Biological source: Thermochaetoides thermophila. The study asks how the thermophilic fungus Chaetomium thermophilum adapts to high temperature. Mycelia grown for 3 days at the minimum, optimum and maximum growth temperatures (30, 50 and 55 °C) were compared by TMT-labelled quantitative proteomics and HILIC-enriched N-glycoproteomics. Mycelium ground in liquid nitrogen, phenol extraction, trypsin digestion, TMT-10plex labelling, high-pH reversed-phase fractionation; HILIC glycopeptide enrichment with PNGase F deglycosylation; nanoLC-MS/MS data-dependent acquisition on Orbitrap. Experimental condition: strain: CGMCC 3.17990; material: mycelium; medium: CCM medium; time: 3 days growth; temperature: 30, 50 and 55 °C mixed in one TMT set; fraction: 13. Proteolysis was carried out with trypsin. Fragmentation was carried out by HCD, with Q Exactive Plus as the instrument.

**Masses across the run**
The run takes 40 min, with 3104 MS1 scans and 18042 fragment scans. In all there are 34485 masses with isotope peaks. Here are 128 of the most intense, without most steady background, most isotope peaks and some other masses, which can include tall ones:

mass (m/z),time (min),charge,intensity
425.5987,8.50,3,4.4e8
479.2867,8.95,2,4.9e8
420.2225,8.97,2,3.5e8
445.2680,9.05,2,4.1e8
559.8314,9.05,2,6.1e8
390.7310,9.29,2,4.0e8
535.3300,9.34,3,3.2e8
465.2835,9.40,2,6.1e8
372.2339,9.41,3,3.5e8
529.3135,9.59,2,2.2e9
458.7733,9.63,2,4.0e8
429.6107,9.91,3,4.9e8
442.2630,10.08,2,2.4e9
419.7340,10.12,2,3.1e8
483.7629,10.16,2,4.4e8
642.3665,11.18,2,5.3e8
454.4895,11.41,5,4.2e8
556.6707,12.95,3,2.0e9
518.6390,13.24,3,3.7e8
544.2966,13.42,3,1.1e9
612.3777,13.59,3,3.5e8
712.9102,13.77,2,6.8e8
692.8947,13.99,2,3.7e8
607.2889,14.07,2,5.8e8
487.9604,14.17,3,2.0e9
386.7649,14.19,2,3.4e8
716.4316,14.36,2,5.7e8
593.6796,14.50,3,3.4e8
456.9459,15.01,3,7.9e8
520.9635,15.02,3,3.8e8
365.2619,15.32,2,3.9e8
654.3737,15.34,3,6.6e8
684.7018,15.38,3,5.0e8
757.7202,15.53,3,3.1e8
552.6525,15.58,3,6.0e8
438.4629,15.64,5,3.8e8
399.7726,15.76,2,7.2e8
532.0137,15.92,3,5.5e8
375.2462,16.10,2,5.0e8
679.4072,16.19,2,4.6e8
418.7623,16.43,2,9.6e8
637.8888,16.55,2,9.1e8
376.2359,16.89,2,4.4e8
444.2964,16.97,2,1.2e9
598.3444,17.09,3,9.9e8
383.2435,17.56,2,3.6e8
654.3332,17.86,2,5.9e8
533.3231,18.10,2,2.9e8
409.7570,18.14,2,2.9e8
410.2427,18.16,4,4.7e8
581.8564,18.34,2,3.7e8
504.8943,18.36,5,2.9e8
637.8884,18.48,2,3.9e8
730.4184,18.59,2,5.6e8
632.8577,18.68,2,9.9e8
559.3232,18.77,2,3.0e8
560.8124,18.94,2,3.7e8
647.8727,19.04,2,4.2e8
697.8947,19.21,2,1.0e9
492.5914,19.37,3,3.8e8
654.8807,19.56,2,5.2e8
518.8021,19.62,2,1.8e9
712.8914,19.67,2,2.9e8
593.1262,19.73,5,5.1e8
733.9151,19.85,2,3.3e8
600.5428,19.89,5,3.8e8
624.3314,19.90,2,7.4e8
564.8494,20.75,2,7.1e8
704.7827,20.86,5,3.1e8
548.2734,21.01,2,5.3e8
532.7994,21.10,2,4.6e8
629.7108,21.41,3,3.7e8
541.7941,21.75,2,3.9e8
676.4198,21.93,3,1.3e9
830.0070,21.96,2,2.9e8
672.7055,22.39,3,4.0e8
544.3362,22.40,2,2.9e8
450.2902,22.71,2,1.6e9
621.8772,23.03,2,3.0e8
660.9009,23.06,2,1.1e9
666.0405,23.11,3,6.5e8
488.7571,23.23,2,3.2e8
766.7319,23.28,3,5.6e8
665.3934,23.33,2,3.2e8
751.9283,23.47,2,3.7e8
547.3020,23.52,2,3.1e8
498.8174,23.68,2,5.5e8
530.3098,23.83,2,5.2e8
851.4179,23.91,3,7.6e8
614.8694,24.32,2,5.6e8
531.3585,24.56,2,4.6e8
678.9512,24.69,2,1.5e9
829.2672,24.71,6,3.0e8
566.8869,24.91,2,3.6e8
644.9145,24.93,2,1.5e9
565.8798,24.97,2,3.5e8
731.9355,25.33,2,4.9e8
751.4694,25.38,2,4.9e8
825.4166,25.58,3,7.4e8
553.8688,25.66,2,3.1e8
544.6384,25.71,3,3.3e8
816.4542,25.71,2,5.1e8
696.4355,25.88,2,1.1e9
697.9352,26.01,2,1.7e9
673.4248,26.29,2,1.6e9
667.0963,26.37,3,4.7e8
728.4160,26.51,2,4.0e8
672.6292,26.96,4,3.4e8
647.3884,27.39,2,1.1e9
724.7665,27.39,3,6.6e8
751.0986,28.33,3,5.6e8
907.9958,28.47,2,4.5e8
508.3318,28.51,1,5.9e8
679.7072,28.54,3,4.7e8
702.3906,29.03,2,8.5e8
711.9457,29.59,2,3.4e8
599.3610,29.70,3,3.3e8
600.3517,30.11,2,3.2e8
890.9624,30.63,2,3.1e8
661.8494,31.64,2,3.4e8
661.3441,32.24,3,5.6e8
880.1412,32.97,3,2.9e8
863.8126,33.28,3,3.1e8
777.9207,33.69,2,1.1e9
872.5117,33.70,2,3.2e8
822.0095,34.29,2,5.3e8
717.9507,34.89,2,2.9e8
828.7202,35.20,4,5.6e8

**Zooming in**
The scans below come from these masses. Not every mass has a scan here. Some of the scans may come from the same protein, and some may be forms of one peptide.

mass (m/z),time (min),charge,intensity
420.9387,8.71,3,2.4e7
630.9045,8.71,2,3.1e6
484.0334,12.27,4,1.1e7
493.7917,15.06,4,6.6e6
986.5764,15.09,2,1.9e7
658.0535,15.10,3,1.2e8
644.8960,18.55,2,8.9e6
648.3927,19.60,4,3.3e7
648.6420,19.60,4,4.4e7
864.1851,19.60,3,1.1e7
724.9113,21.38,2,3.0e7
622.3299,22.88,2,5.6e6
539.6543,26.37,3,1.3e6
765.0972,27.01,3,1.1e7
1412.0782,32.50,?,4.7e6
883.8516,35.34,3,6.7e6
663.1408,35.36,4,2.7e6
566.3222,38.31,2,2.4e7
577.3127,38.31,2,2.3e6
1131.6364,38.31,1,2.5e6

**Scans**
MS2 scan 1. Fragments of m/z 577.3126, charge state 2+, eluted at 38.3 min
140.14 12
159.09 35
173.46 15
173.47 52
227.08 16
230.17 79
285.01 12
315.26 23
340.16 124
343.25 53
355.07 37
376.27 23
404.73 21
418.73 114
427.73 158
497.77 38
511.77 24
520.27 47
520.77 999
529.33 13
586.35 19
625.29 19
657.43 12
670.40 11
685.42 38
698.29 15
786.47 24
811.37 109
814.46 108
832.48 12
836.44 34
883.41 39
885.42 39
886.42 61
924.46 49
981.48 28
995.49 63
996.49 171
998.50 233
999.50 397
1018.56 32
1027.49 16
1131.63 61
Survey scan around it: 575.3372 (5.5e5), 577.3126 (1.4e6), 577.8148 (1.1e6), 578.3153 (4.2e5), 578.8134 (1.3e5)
Peptide call: [+229.1629]-IWGVEWL plus a sodium ion in place of a proton (+21.982 Da), site not determined
Assignment confidence: toss-up, 40%
Protein: dihydroorotase (CTHT_0063400, G0SED9, Chaetomium thermophilum), if the peptide is right
Labelled peaks: 811.37 -> y6, 230.17 -> intact tag, 343.25 -> b1, 685.42 -> b4, 159.09 -> imm(W), 836.44 -> b5, 315.26 -> a1, 625.29 -> y5, 586.35 -> b3, 529.33 -> b2

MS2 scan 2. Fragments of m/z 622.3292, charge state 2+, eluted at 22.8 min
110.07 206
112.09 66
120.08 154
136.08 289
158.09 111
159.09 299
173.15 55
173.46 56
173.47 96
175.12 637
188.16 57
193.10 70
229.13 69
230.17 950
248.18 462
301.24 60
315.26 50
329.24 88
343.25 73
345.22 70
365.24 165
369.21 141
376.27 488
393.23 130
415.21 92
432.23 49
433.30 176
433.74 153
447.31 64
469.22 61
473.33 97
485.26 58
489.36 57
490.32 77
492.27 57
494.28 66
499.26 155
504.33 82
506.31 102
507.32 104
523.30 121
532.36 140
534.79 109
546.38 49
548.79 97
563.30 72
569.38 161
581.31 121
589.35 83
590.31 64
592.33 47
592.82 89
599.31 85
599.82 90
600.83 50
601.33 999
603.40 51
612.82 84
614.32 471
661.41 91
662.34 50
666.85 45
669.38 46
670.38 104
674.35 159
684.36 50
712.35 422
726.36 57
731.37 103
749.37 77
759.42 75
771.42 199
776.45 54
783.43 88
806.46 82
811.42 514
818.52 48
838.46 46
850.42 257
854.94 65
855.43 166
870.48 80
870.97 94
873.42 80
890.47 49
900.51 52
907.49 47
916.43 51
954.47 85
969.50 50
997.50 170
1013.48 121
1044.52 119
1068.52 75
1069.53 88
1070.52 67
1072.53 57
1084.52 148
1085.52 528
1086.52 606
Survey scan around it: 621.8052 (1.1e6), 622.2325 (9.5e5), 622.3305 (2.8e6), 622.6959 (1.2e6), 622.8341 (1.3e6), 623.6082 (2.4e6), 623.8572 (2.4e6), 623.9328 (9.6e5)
Peptide call: [+229.1629]-YTSMVWAR selected as M+1
Assignment confidence: near certain, 99%
Protein: Major facilitator superfamily (MFS) profile domain-containing protein (CTHT_0030510, G0S3S9, Chaetomium thermophilum)
Labelled peaks: 230.17 -> intact tag, 175.12 -> y1, 811.42 -> b5, 712.35 -> b4, 159.09 -> imm(W), 136.08 -> imm(Y), 850.42 -> y7, 997.50 -> b6, 365.24 -> a1, 393.23 -> b1, 581.31 -> b3, 158.09 -> y1-NH3, 731.37 -> y6-H2O, 415.21 -> y3-NH3, 783.43 -> a5, 612.82 -> prec-H2O++, 749.37 -> y6, 563.30 -> b3-H2O, 229.13 -> y2-NH3, 494.28 -> b2, 112.09 -> imm(R-NH3), 969.50 -> a6, 684.36 -> a4, 662.34 -> y5, 432.23 -> y3

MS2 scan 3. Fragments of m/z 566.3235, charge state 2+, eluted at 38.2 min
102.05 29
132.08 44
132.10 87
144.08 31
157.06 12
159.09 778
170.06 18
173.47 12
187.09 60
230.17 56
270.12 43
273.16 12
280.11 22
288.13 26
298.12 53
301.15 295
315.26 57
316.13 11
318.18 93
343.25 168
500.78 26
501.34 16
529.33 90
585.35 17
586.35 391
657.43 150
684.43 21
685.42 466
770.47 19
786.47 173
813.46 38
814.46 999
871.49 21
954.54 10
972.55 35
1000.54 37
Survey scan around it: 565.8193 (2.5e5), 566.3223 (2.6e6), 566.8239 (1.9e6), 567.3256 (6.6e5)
Peptide call: [+229.1629]-IWGVEWL
Assignment confidence: near certain, 99%
Protein: dihydroorotase (CTHT_0063400, G0SED9, Chaetomium thermophilum)
Labelled peaks: 814.46 -> b5, 159.09 -> imm(W), 685.42 -> b4, 586.35 -> b3, 786.47 -> a5, 343.25 -> b1, 657.43 -> a4, 318.18 -> y2, 529.33 -> b2, 132.10 -> y1, 315.26 -> a1, 230.17 -> intact tag, 298.12 -> internal-EW-H2O, 1000.54 -> b6, 972.55 -> a6, 102.05 -> imm(E), 288.13 -> internal-EW-CO, 501.34 -> a2, 316.13 -> internal-EW

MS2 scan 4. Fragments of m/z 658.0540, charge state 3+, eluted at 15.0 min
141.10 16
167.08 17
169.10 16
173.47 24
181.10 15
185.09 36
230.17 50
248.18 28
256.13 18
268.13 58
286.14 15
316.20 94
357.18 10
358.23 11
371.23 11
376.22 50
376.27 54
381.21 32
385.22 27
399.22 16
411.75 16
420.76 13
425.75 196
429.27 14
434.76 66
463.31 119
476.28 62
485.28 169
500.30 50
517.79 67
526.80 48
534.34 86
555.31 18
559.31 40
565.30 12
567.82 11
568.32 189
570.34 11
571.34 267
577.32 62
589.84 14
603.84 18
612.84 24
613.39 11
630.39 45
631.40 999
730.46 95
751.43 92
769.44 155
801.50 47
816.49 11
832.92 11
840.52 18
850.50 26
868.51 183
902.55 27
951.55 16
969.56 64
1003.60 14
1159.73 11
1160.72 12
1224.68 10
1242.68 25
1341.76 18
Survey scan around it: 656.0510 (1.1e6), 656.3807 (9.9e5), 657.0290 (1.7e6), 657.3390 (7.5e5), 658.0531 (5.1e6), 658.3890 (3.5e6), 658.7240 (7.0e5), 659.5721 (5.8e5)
Peptide call: [+229.1629]-QAAAPTVTTTAVPASK[+229.1629]
Assignment confidence: near certain, 99%
Protein: Lactose permease-like protein (CTHT_0055680, G0SC27, Chaetomium thermophilum)
Labelled peaks: 631.40 -> y4, 571.34 -> b4, 868.51 -> b7, 769.44 -> b6, 463.31 -> y2, 730.46 -> y5, 316.20 -> y4++, 751.43 -> b6-H2O, 534.34 -> y3, 969.56 -> b8, 376.27 -> y1, 500.30 -> b3, 230.17 -> intact tag, 801.50 -> y6, 902.55 -> y7, 850.50 -> b7-H2O, 1242.68 -> b11, 256.13 -> internal-PAS, 1341.76 -> b12, 840.52 -> a7, 399.22 -> internal-PTVT, 169.10 -> internal-AP, 951.55 -> b8-H2O, 141.10 -> internal-AP-CO, 1003.60 -> y8, 429.27 -> b2, 358.23 -> b1, 613.39 -> y4-H2O, 1224.68 -> b11-H2O

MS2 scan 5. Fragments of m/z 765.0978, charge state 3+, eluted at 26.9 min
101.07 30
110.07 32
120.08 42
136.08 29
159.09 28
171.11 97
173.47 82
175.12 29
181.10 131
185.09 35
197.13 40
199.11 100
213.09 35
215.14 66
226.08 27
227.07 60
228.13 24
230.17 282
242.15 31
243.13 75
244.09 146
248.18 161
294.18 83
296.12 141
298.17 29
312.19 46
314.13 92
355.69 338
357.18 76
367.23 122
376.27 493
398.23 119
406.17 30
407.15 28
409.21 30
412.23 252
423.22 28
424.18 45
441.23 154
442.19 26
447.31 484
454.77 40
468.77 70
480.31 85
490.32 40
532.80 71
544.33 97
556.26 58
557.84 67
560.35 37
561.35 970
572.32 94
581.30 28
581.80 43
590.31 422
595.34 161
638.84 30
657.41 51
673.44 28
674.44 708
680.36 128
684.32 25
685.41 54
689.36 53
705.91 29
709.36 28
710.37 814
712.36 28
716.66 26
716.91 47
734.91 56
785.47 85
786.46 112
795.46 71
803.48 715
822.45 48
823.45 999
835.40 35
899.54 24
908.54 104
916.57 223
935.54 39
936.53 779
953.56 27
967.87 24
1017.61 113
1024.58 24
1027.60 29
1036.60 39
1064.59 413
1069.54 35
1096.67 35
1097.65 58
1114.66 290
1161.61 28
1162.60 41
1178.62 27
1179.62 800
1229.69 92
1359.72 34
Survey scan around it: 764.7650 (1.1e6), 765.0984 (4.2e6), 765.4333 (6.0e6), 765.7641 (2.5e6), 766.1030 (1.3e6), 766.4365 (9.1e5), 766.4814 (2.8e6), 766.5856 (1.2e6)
Peptide call: [+229.1629]-HLDDLIQDPTLELNAK[+229.1629]
Assignment confidence: near certain, 99%
Protein: DNA mismatch repair protein HSM3 N-terminal domain-containing protein (CTHT_0032000, G0S4X4, Chaetomium thermophilum)
Labelled peaks: 823.45 -> b5, 561.35 -> y3, 710.37 -> b4, 1179.62 -> b8, 936.53 -> b6, 803.48 -> y5, 674.44 -> y4, 376.27 -> y1, 447.31 -> y2, 590.31 -> b8++, 1064.59 -> b7, 355.69 -> b4++, 1114.66 -> y8, 230.17 -> intact tag, 412.23 -> b5++, 916.57 -> y6, 595.34 -> b3, 441.23 -> internal-PTLE, 244.09 -> internal-QD, 296.12 -> internal-DPT-H2O, 181.10 -> internal-PT-H2O, 680.36 -> b10-H2O++, 367.23 -> b1, 1017.61 -> y7, 786.46 -> y5-NH3, 908.54 -> a6, 199.11 -> internal-PT, 544.33 -> y3-NH3, 171.11 -> internal-PT-CO, 314.13 -> internal-DPT, 1229.69 -> y9, 480.31 -> b2, 785.47 -> y5-H2O, 294.18 -> internal-PTL-H2O, 357.18 -> internal-IQD, 243.13 -> internal-LE, 795.46 -> a5, 532.80 -> b7++, 468.77 -> b6++, 557.84 -> y8++, 215.14 -> internal-TL, 1097.65 -> y8-NH3, 689.36 -> b10++, 657.41 -> y4-NH3, 312.19 -> internal-PTL, 581.80 -> b8-NH3++, 197.13 -> internal-TL-H2O, 1036.60 -> a7, 213.09 -> internal-DP, 185.09 -> internal-DP-CO, 1359.72 -> b10-H2O, 110.07 -> imm(H), 242.15 -> internal-IQ, 638.84 -> b9++, 101.07 -> imm(Q), 298.17 -> b3++, 581.30 -> b8-H2O++, 1161.61 -> b8-H2O, 442.19 -> internal-QDPT, 228.13 -> internal-LN, 899.54 -> y6-NH3

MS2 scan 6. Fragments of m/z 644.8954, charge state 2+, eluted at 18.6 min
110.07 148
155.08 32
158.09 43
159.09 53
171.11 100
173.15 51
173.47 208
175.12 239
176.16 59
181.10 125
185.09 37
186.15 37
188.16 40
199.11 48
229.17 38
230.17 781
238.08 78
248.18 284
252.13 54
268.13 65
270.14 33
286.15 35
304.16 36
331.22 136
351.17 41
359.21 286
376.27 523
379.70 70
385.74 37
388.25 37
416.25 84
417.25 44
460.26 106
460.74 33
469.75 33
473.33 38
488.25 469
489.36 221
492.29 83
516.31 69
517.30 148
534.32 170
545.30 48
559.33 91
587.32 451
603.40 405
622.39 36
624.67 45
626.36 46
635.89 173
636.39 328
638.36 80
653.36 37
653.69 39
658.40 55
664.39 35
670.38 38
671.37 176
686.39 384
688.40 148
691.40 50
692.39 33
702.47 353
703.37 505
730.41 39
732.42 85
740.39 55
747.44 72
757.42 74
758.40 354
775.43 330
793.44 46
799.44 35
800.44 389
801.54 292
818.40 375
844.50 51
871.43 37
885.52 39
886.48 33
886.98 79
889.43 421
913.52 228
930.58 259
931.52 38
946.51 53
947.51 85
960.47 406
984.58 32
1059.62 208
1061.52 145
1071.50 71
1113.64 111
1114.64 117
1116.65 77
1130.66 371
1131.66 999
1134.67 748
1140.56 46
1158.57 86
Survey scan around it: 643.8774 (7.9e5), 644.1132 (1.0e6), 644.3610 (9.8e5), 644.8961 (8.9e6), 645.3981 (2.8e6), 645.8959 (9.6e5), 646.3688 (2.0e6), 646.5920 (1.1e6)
Peptide call: [+229.1629]-EEVVNLK[+229.1629]
Assignment confidence: near certain, 99%
Protein: Putative transcription factor (CTHT_0051900, G0SDI4, Chaetomium thermophilum)
Labelled peaks: 230.17 -> intact tag, 376.27 -> y1, 488.25 -> b2, 587.32 -> b3, 603.40 -> y3, 800.44 -> b5, 686.39 -> b4, 702.47 -> y4, 636.39 -> prec-NH3++, 801.54 -> y5, 359.21 -> b1, 930.58 -> y6, 913.52 -> b6, 489.36 -> y2, 635.89 -> prec-H2O++, 331.22 -> a1, 460.26 -> a2, 559.33 -> a3, 885.52 -> a6

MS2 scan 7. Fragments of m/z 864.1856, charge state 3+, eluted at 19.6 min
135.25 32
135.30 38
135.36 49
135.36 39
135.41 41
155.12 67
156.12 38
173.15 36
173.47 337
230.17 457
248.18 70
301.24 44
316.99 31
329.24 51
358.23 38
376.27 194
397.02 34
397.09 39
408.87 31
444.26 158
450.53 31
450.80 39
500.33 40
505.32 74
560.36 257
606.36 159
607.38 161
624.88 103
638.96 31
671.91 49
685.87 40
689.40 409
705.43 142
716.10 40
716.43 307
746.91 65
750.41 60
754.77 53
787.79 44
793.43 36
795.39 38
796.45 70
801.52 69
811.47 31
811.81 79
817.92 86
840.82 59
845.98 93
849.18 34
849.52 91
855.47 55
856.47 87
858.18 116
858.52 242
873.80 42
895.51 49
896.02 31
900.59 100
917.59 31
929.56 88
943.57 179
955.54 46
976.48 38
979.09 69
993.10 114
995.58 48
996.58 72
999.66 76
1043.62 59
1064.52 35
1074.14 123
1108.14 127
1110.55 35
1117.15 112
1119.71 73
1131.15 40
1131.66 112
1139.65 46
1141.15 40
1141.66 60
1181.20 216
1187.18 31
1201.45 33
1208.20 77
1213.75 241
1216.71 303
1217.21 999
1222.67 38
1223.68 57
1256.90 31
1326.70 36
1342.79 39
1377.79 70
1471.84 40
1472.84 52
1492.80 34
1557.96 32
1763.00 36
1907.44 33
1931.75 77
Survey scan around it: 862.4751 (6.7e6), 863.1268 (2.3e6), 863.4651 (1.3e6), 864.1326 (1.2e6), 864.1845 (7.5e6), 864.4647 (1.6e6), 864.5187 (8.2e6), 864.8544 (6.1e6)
Peptide call: [+229.1629]-VDK[+229.1629]VVVDEEGK[+229.1629]VTEK[+229.1629]
Assignment confidence: near certain, 99%
Protein: Lactose permease-like protein (CTHT_0055680, G0SC27, Chaetomium thermophilum)
Labelled peaks: 230.17 -> intact tag, 689.40 -> y8++, 716.43 -> y13+++, 560.36 -> y6++, 858.52 -> prec-H2O+++ M+1, 1213.75 -> b7, 376.27 -> y1, 943.57 -> b11++, 607.38 -> b7++, 606.36 -> y3, 444.26 -> b2, 705.43 -> y4, 1108.14 -> b14++, 1074.14 -> y13++, 858.18 -> prec-H2O+++, 993.10 -> b12++, 1131.66 -> y14++, 624.88 -> y7++, 900.59 -> b4, 845.98 -> y11++, 999.66 -> b5, 505.32 -> y2, 1119.71 -> y6, 796.45 -> y10++, 1377.79 -> y8, 801.52 -> b3, 746.91 -> y9++, 1043.62 -> b13++, 1472.84 -> b9 M+1, 329.24 -> b1, 895.51 -> y12++, 671.91 -> b8++, 301.24 -> a1, 500.33 -> b5++, 1471.84 -> b9, 1342.79 -> b8, 450.80 -> b4++

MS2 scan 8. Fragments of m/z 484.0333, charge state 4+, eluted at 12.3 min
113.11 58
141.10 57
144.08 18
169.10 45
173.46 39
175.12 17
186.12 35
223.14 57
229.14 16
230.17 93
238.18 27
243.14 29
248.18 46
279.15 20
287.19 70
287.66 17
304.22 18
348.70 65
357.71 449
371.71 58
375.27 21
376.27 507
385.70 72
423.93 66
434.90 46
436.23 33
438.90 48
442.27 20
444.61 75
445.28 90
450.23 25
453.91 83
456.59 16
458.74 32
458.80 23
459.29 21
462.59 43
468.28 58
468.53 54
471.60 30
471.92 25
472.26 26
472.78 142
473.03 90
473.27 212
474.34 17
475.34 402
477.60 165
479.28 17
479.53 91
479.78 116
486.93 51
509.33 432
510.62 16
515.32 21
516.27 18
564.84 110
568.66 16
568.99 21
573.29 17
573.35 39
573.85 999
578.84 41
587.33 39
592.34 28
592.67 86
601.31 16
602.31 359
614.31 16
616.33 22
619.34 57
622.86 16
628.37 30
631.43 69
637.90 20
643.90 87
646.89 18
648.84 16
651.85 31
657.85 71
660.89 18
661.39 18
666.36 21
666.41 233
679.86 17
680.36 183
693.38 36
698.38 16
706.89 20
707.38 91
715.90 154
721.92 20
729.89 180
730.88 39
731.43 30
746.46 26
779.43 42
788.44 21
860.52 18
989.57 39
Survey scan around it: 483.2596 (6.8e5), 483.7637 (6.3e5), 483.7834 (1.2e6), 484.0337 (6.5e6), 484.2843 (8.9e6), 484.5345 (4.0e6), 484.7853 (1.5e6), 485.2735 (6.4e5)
Peptide call: unassigned

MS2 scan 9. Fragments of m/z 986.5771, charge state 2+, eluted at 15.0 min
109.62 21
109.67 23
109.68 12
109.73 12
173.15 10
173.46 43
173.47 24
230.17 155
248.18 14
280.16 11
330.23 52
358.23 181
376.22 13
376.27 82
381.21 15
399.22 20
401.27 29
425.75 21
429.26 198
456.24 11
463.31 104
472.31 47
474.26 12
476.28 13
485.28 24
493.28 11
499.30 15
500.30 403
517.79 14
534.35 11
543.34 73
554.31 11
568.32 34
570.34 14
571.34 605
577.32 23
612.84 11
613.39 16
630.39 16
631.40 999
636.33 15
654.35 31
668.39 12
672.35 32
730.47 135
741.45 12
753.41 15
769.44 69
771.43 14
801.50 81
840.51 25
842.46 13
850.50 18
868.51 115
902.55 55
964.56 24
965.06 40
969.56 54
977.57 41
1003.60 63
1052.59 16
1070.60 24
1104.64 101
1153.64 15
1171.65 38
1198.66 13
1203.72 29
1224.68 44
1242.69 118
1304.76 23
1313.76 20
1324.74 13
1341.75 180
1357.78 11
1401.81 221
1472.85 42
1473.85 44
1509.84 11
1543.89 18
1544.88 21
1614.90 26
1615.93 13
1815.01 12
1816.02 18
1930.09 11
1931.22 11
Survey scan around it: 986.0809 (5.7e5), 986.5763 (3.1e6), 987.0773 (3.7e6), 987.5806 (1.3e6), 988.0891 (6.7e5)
Same neutral mass as scan 4, in a different charge state and at about the same time. Shared peaks include that scan's y1, y2, y3, y4, y5, y6, y7 and y8.
Peptide call: [+229.1629]-QAAAPTVTTTAVPASK[+229.1629]
Assignment confidence: near certain, 99%
Protein: Lactose permease-like protein (CTHT_0055680, G0SC27, Chaetomium thermophilum)
Labelled peaks: 631.40 -> y4, 571.34 -> b4, 500.30 -> b3, 1401.81 -> y12, 429.26 -> b2, 358.23 -> b1, 1341.75 -> b12, 230.17 -> intact tag, 730.47 -> y5, 1242.69 -> b11, 868.51 -> b7, 463.31 -> y2, 1104.64 -> y9, 376.27 -> y1, 801.50 -> y6, 543.34 -> a4, 769.44 -> b6, 1003.60 -> y8, 902.55 -> y7, 969.56 -> b8, 330.23 -> a1, 472.31 -> a3, 1473.85 -> y13 M+1, 1224.68 -> b11-H2O, 1472.85 -> y13, 977.57 -> prec-H2O++, 1171.65 -> b10, 401.27 -> a2, 1203.72 -> y10, 840.51 -> a7, 1070.60 -> b9, 1304.76 -> y11, 1544.88 -> y14 M+1, 1313.76 -> a12, 399.22 -> internal-PTVT, 1543.89 -> y14, 850.50 -> b7-H2O, 613.39 -> y4-H2O, 1052.59 -> b9-H2O, 1153.64 -> b10-H2O, 1324.74 -> b12-NH3, 741.45 -> a6, 668.39 -> b5, 534.35 -> y3, 554.31 -> b4-NH3, 1509.84 -> b14

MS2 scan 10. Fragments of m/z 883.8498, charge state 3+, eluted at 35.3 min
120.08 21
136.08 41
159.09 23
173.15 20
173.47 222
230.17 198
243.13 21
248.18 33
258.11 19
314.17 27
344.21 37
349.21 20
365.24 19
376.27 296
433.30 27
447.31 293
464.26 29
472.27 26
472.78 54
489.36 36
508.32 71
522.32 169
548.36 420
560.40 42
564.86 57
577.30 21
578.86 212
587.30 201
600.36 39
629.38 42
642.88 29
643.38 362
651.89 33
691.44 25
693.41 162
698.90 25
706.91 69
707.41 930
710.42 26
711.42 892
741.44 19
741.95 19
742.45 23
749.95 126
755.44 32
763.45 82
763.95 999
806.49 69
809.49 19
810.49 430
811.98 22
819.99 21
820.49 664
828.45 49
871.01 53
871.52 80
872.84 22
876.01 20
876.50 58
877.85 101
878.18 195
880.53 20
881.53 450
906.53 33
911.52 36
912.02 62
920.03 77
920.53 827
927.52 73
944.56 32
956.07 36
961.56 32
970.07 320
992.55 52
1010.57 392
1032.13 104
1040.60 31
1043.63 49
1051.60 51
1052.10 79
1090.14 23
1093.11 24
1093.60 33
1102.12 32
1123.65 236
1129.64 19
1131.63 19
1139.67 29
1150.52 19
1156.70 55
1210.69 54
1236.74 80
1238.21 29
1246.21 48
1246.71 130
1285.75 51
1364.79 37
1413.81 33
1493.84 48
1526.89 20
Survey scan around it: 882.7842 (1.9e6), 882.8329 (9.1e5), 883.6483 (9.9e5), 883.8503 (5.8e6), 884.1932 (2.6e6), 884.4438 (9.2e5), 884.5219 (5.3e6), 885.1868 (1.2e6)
Peptide call: [+229.1629]-NQDK[+229.1629]VIEQLLEAVYTAK[+229.1629]
Assignment confidence: near certain, 99%
Protein: V-type proton ATPase subunit G (CTHT_0045530, G0S9E2, Chaetomium thermophilum)
Labelled peaks: 763.95 -> b9++, 707.41 -> b8++, 711.42 -> y4, 920.53 -> b12++, 820.49 -> b10++, 881.53 -> y6, 810.49 -> y5, 548.36 -> y3, 1010.57 -> y7, 643.38 -> b7++, 970.07 -> b13++, 376.27 -> y1, 447.31 -> y2, 1123.65 -> y8, 578.86 -> b6++, 587.30 -> b3, 230.17 -> intact tag, 878.18 -> prec-NH3+++, 522.32 -> b5++, 693.41 -> y4-H2O, 1032.13 -> y14++, 877.85 -> prec-H2O+++, 1236.74 -> y9, 1052.10 -> b14++ M+1, 912.02 -> b12-NH3++, 876.50 -> b11-NH3++, 1156.70 -> b6, 472.78 -> b4++, 992.55 -> y7-H2O, 1051.60 -> b14++, 1285.75 -> b7, 1043.63 -> b5, 1493.84 -> y11, 136.08 -> imm(Y), 1364.79 -> y10, 344.21 -> b1, 911.52 -> b12-H2O++, 1413.81 -> b8, 1093.60 -> b15-NH3++, 1102.12 -> b15++, 961.56 -> b13-NH3++, 755.44 -> b9-NH3++, 944.56 -> b4, 1139.67 -> b6-NH3, 314.17 -> internal-LEA, 472.27 -> b2, 698.90 -> b8-NH3++, 1093.11 -> b15-H2O++, 811.98 -> b10-NH3++, 243.13 -> internal-IE, 876.01 -> b11-H2O++, 1526.89 -> b9, 258.11 -> internal-EQ

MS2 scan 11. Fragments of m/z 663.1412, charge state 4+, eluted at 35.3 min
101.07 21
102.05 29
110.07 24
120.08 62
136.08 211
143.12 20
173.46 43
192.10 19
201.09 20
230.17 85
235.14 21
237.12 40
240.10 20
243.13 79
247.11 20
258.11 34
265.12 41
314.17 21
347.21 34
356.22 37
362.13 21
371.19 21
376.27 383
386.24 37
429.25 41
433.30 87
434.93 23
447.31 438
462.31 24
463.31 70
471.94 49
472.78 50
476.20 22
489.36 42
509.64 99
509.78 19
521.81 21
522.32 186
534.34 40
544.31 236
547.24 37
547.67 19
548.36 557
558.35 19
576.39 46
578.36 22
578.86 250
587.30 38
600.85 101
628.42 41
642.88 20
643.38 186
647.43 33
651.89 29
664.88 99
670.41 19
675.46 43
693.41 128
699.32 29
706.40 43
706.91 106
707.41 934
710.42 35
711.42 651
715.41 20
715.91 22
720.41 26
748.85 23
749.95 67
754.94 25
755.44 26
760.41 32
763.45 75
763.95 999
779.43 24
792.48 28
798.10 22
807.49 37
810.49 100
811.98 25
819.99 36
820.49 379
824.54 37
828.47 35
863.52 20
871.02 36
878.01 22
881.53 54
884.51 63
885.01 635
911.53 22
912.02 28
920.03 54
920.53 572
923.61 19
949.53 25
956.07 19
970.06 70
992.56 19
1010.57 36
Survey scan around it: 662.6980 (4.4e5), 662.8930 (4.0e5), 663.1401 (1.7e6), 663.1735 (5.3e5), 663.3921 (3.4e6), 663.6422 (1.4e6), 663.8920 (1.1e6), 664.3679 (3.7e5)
Same neutral mass as scan 10, in a different charge state and at about the same time. The peaks in common include that scan's b13++, y1, y2, y3, y4, y5, y6 and y7.
Peptide call: [+229.1629]-NQDK[+229.1629]VIEQLLEAVYTAK[+229.1629]
Assignment confidence: near certain, 99%
Protein: V-type proton ATPase subunit G (CTHT_0045530, G0S9E2, Chaetomium thermophilum)
Labelled peaks: 763.95 -> b9++, 707.41 -> b8++, 711.42 -> y4, 885.01 -> b11++, 920.53 -> b12++, 548.36 -> y3, 447.31 -> y2, 376.27 -> y1, 820.49 -> b10++, 578.86 -> b6++, 136.08 -> imm(Y), 643.38 -> b7++, 522.32 -> b5++, 693.41 -> y4-H2O, 810.49 -> y5, 230.17 -> intact tag, 243.13 -> internal-IE, 970.06 -> b13++, 881.53 -> y6, 472.78 -> b4++, 265.12 -> internal-YT, 237.12 -> internal-YT-CO, 587.30 -> b3, 356.22 -> y4++, 1010.57 -> y7, 347.21 -> y4-H2O++, 258.11 -> internal-EQ, 102.05 -> imm(E), 912.02 -> b12-NH3++, 792.48 -> y5-H2O, 755.44 -> b9-H2O++ M+1, 754.94 -> b9-H2O++, 811.98 -> b10-NH3++, 911.53 -> b12-H2O++, 371.19 -> internal-IEQ, 101.07 -> imm(Q), 314.17 -> internal-LEA, 240.10 -> internal-EQ-H2O, 201.09 -> internal-EA, 863.52 -> y6-H2O, 247.11 -> internal-YT-H2O, 992.56 -> y7-H2O

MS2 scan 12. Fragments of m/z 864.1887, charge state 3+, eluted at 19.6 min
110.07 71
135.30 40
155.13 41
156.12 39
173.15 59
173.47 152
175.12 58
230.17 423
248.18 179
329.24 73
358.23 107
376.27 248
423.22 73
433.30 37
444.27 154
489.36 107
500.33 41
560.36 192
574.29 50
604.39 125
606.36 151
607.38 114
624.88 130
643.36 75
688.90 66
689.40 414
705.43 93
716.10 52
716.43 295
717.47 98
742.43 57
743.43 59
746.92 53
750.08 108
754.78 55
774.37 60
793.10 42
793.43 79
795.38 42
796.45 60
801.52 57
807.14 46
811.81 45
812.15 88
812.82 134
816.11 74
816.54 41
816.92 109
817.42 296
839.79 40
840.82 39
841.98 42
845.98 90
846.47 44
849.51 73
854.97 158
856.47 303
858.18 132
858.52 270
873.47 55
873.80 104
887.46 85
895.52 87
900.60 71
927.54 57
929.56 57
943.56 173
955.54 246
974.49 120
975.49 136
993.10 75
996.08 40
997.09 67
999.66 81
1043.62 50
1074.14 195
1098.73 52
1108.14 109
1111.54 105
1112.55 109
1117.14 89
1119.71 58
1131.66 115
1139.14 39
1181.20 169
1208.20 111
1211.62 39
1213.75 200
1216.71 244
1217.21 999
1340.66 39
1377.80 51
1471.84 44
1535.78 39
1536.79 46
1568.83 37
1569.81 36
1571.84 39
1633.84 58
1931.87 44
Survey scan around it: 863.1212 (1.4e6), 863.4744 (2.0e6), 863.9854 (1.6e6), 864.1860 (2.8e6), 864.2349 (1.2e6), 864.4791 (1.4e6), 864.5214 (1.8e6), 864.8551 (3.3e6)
Same precursor as scan 7 and at about the same time. The peaks in common include scan 7's y8++, y9++, y10++, y11++, y12++, y13++, y13+++ and y14++.
Peptide call: [+229.1629]-VDK[+229.1629]VVVDEEGK[+229.1629]VTEK[+229.1629]
Assignment confidence: near certain, 99%
Protein: Lactose permease-like protein (CTHT_0055680, G0SC27, Chaetomium thermophilum)
Labelled peaks: 230.17 -> intact tag, 689.40 -> y8++, 716.43 -> y13+++, 858.52 -> prec-H2O+++ M+1, 376.27 -> y1, 1213.75 -> b7, 1074.14 -> y13++, 560.36 -> y6++, 943.56 -> b11++, 444.27 -> b2, 606.36 -> y3, 858.18 -> prec-H2O+++, 624.88 -> y7++, 1131.66 -> y14++, 607.38 -> b7++, 1108.14 -> b14++, 705.43 -> y4, 845.98 -> y11++, 895.52 -> y12++, 999.66 -> b5, 993.10 -> b12++, 329.24 -> b1, 900.60 -> b4, 796.45 -> y10++, 1119.71 -> y6, 801.52 -> b3, 754.78 -> y14+++, 746.92 -> y9++, 1098.73 -> b6, 1377.80 -> y8, 1043.62 -> b13++, 1471.84 -> b9, 500.33 -> b5++

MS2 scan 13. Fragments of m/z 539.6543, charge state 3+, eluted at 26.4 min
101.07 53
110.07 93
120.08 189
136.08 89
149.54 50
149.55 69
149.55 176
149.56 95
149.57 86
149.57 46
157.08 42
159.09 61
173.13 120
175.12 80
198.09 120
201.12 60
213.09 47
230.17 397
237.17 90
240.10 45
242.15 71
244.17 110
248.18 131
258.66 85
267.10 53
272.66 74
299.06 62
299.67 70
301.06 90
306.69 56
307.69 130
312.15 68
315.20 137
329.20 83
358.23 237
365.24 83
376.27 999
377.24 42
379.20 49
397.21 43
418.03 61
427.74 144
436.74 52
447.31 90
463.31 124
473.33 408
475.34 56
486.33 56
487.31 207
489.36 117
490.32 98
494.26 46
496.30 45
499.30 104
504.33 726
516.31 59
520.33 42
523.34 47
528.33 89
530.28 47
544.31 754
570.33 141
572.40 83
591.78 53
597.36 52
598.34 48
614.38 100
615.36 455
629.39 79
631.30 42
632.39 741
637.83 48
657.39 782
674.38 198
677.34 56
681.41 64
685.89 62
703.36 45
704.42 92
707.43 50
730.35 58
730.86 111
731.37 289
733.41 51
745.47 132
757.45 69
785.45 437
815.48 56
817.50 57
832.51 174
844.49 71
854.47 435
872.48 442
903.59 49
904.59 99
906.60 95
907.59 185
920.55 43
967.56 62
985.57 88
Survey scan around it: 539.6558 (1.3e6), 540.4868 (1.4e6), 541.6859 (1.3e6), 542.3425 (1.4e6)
Peptide call: [+229.1629]-QWLQSLQQK[+229.1629]
Assignment confidence: near certain, 99%
Protein: Putative transcription factor (CTHT_0051900, G0SDI4, Chaetomium thermophilum)
Labelled peaks: 376.27 -> y1, 657.39 -> b3, 544.31 -> b2, 632.39 -> y3, 504.33 -> y2, 615.36 -> y3-NH3, 872.48 -> b5, 785.45 -> b4, 854.47 -> b5-H2O, 230.17 -> intact tag, 358.23 -> b1, 487.31 -> y2-NH3, 832.51 -> y5, 745.47 -> y4, 173.13 -> internal-SL-CO, 614.38 -> y3-H2O, 985.57 -> b6, 629.39 -> a3, 242.15 -> internal-LQ, 844.49 -> a5, 757.45 -> a4, 967.56 -> b6-H2O, 159.09 -> imm(W), 201.12 -> internal-SL, 516.31 -> a2, 486.33 -> y2-H2O, 815.48 -> y5-NH3, 101.07 -> imm(Q)

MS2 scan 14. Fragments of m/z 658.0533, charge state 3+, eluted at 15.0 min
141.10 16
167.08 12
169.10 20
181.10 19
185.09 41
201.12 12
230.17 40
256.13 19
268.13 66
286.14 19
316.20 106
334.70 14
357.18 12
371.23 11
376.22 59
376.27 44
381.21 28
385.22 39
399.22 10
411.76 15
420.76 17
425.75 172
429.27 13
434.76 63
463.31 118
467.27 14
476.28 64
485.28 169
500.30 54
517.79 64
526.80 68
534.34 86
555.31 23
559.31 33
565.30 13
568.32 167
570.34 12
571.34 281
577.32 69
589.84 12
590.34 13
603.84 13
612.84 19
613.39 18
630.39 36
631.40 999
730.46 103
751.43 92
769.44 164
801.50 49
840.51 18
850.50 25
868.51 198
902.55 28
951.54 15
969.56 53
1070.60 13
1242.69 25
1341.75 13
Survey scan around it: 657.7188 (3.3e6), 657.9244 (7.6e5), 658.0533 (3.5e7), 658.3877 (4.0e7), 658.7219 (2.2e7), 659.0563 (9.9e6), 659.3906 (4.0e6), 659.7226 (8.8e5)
Same neutral mass as scan 9, at another charge and at about the same time. Shared peaks include scan 9's b12, y1, y2, y3, y4, y5, y6 and y7.
Peptide call: [+229.1629]-QAAAPTVTTTAVPASK[+229.1629]
Assignment confidence: near certain, 99%
Protein: Lactose permease-like protein (CTHT_0055680, G0SC27, Chaetomium thermophilum)
Labelled peaks: 631.40 -> y4, 571.34 -> b4, 868.51 -> b7, 769.44 -> b6, 463.31 -> y2, 316.20 -> y4++, 730.46 -> y5, 751.43 -> b6-H2O, 534.34 -> y3, 500.30 -> b3, 969.56 -> b8, 801.50 -> y6, 376.27 -> y1, 230.17 -> intact tag, 902.55 -> y7, 850.50 -> b7-H2O, 1242.69 -> b11, 169.10 -> internal-AP, 256.13 -> internal-PAS, 613.39 -> y4-H2O, 840.51 -> a7, 141.10 -> internal-AP-CO, 951.54 -> b8-H2O, 1341.75 -> b12, 429.27 -> b2, 1070.60 -> b9, 201.12 -> internal-TV, 399.22 -> internal-PTVT

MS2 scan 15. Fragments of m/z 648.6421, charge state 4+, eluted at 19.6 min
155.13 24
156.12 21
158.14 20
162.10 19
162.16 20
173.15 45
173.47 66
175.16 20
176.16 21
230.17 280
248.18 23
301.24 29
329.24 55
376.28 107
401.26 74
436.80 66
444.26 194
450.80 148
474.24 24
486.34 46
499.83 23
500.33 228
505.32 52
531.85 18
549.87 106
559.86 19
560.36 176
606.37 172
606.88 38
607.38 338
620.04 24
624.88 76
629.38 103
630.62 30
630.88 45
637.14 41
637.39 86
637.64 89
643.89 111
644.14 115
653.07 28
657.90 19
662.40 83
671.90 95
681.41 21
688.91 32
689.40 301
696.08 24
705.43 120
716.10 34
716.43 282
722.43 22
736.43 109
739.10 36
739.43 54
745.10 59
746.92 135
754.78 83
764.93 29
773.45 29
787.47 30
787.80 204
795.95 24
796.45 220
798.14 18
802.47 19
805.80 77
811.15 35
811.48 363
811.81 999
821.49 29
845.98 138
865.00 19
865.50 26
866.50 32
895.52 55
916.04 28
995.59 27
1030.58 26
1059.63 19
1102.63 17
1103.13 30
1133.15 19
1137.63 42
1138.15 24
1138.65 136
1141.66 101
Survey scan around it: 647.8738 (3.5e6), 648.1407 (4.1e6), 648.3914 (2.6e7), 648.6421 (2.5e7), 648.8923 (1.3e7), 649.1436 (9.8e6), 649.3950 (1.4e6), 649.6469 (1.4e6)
Peptide call: [+229.1629]-VDK[+229.1629]VVVDEEGK[+229.1629]VTEK[+229.1629] selected as M+1
Assignment confidence: near certain, 99%
Protein: Lactose permease-like protein (CTHT_0055680, G0SC27, Chaetomium thermophilum)
Labelled peaks: 607.38 -> b7++, 689.40 -> y8++, 716.43 -> y13+++, 230.17 -> intact tag, 500.33 -> b5++, 796.45 -> y10++, 444.26 -> b2, 560.36 -> y6++, 606.37 -> y3, 450.80 -> b4++, 845.98 -> y11++, 746.92 -> y9++, 705.43 -> y4, 644.14 -> prec-NH3++++, 643.89 -> prec-H2O++++, 736.43 -> b9++, 376.28 -> y1, 549.87 -> b6++, 629.38 -> b11+++, 671.90 -> b8++, 662.40 -> b12+++, 754.78 -> y14+++, 624.88 -> y7++, 401.26 -> b3++, 329.24 -> b1, 895.52 -> y12++, 739.43 -> b14+++ M+1, 505.32 -> y2, 739.10 -> b14+++, 301.24 -> a1, 764.93 -> b10++, 696.08 -> b13+++, 531.85 -> y5++

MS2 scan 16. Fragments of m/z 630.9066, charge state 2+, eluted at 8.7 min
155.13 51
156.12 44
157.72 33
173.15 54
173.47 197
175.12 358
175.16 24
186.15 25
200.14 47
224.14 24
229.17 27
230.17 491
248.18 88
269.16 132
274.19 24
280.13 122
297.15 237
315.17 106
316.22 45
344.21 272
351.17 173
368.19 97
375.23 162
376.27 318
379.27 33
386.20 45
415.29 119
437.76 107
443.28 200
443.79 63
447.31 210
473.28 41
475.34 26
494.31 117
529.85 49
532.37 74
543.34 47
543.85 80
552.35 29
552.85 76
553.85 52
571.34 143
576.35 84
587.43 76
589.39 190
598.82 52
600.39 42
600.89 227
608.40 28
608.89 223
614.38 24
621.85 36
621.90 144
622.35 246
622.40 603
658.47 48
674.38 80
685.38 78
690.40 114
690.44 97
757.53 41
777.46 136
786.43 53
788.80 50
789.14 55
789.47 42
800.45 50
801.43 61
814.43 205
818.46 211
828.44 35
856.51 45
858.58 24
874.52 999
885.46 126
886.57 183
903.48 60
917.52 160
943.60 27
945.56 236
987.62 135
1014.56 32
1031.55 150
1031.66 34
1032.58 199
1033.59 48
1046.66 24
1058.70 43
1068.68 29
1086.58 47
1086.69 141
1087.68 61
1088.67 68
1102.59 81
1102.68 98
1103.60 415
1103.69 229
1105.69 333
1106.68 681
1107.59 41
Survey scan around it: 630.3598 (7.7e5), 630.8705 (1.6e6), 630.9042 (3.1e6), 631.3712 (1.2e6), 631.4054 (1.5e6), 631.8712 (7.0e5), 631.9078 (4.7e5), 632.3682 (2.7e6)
Peptide call: [+229.1629]-K[+229.1629]AVETVR
Assignment confidence: near certain, 99%
Protein: dihydroorotase (CTHT_0063400, G0SED9, Chaetomium thermophilum)
Labelled peaks: 230.17 -> intact tag, 175.12 -> y1, 886.57 -> b4, 375.23 -> y3, 621.90 -> prec-H2O++, 1086.69 -> b6, 987.62 -> b5, 494.31 -> b5++, 543.85 -> b6++, 674.38 -> y6, 587.43 -> b1, 443.79 -> b4++, 658.47 -> b2, 1058.70 -> a6, 757.53 -> b3, 1068.68 -> b6-H2O, 858.58 -> a4, 274.19 -> y2

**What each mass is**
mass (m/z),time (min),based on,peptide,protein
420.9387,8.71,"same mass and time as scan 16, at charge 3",[+229.1629]-K[+229.1629]AVETVR,dihydroorotase (G0SED9)
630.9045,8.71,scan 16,[+229.1629]-K[+229.1629]AVETVR,dihydroorotase (G0SED9)
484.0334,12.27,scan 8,unknown,-
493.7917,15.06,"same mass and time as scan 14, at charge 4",[+229.1629]-QAAAPTVTTTAVPASK[+229.1629],Lactose permease-like protein (G0SC27)
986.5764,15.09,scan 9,[+229.1629]-QAAAPTVTTTAVPASK[+229.1629],Lactose permease-like protein (G0SC27)
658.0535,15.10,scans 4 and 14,[+229.1629]-QAAAPTVTTTAVPASK[+229.1629],Lactose permease-like protein (G0SC27)
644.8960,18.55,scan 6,[+229.1629]-EEVVNLK[+229.1629],Putative transcription factor (G0SDI4)
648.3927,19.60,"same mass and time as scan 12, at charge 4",[+229.1629]-VDK[+229.1629]VVVDEEGK[+229.1629]VTEK[+229.1629],Lactose permease-like protein (G0SC27)
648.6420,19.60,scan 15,[+229.1629]-VDK[+229.1629]VVVDEEGK[+229.1629]VTEK[+229.1629] selected as M+1,Lactose permease-like protein (G0SC27)
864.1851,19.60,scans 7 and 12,[+229.1629]-VDK[+229.1629]VVVDEEGK[+229.1629]VTEK[+229.1629],Lactose permease-like protein (G0SC27)
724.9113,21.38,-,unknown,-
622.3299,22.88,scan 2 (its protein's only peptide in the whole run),[+229.1629]-YTSMVWAR selected as M+1,Major facilitator superfamily (MFS) profile domain-containing protein (G0S3S9) (rests on one peptide)
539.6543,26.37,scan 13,[+229.1629]-QWLQSLQQK[+229.1629],Putative transcription factor (G0SDI4)
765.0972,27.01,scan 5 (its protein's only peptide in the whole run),[+229.1629]-HLDDLIQDPTLELNAK[+229.1629],DNA mismatch repair protein HSM3 N-terminal domain-containing protein (G0S4X4) (rests on one peptide)
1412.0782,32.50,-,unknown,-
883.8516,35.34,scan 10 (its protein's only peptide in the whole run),[+229.1629]-NQDK[+229.1629]VIEQLLEAVYTAK[+229.1629],V-type proton ATPase subunit G (G0S9E2) (rests on one peptide)
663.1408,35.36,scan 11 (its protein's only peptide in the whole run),[+229.1629]-NQDK[+229.1629]VIEQLLEAVYTAK[+229.1629],V-type proton ATPase subunit G (G0S9E2) (rests on one peptide)
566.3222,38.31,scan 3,[+229.1629]-IWGVEWL,dihydroorotase (G0SED9)
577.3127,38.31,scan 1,"[+229.1629]-IWGVEWL plus a sodium ion in place of a proton (+21.982 Da), site not determined (only a guess)","dihydroorotase (G0SED9), if the peptide is right"
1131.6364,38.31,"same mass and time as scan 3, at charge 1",[+229.1629]-IWGVEWL,dihydroorotase (G0SED9)

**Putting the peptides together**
- Scans 3 and 16: 2 peptides of dihydroorotase (CTHT_0063400, G0SED9, Chaetomium thermophilum). These scans cover residues 184-190 and 352-358 of its 358 residues. Scan 1 may belong here too.
- Scans 4, 7, 9, 12, 14 and 15: 2 peptides of Lactose permease-like protein (CTHT_0055680, G0SC27, Chaetomium thermophilum). These scans cover residues 15-30 and 533-547 of its 550 residues.
- Scans 6 and 13: 2 peptides of Putative transcription factor (CTHT_0051900, G0SDI4, Chaetomium thermophilum). These scans cover residues 514-522 and 542-548 of its 619 residues.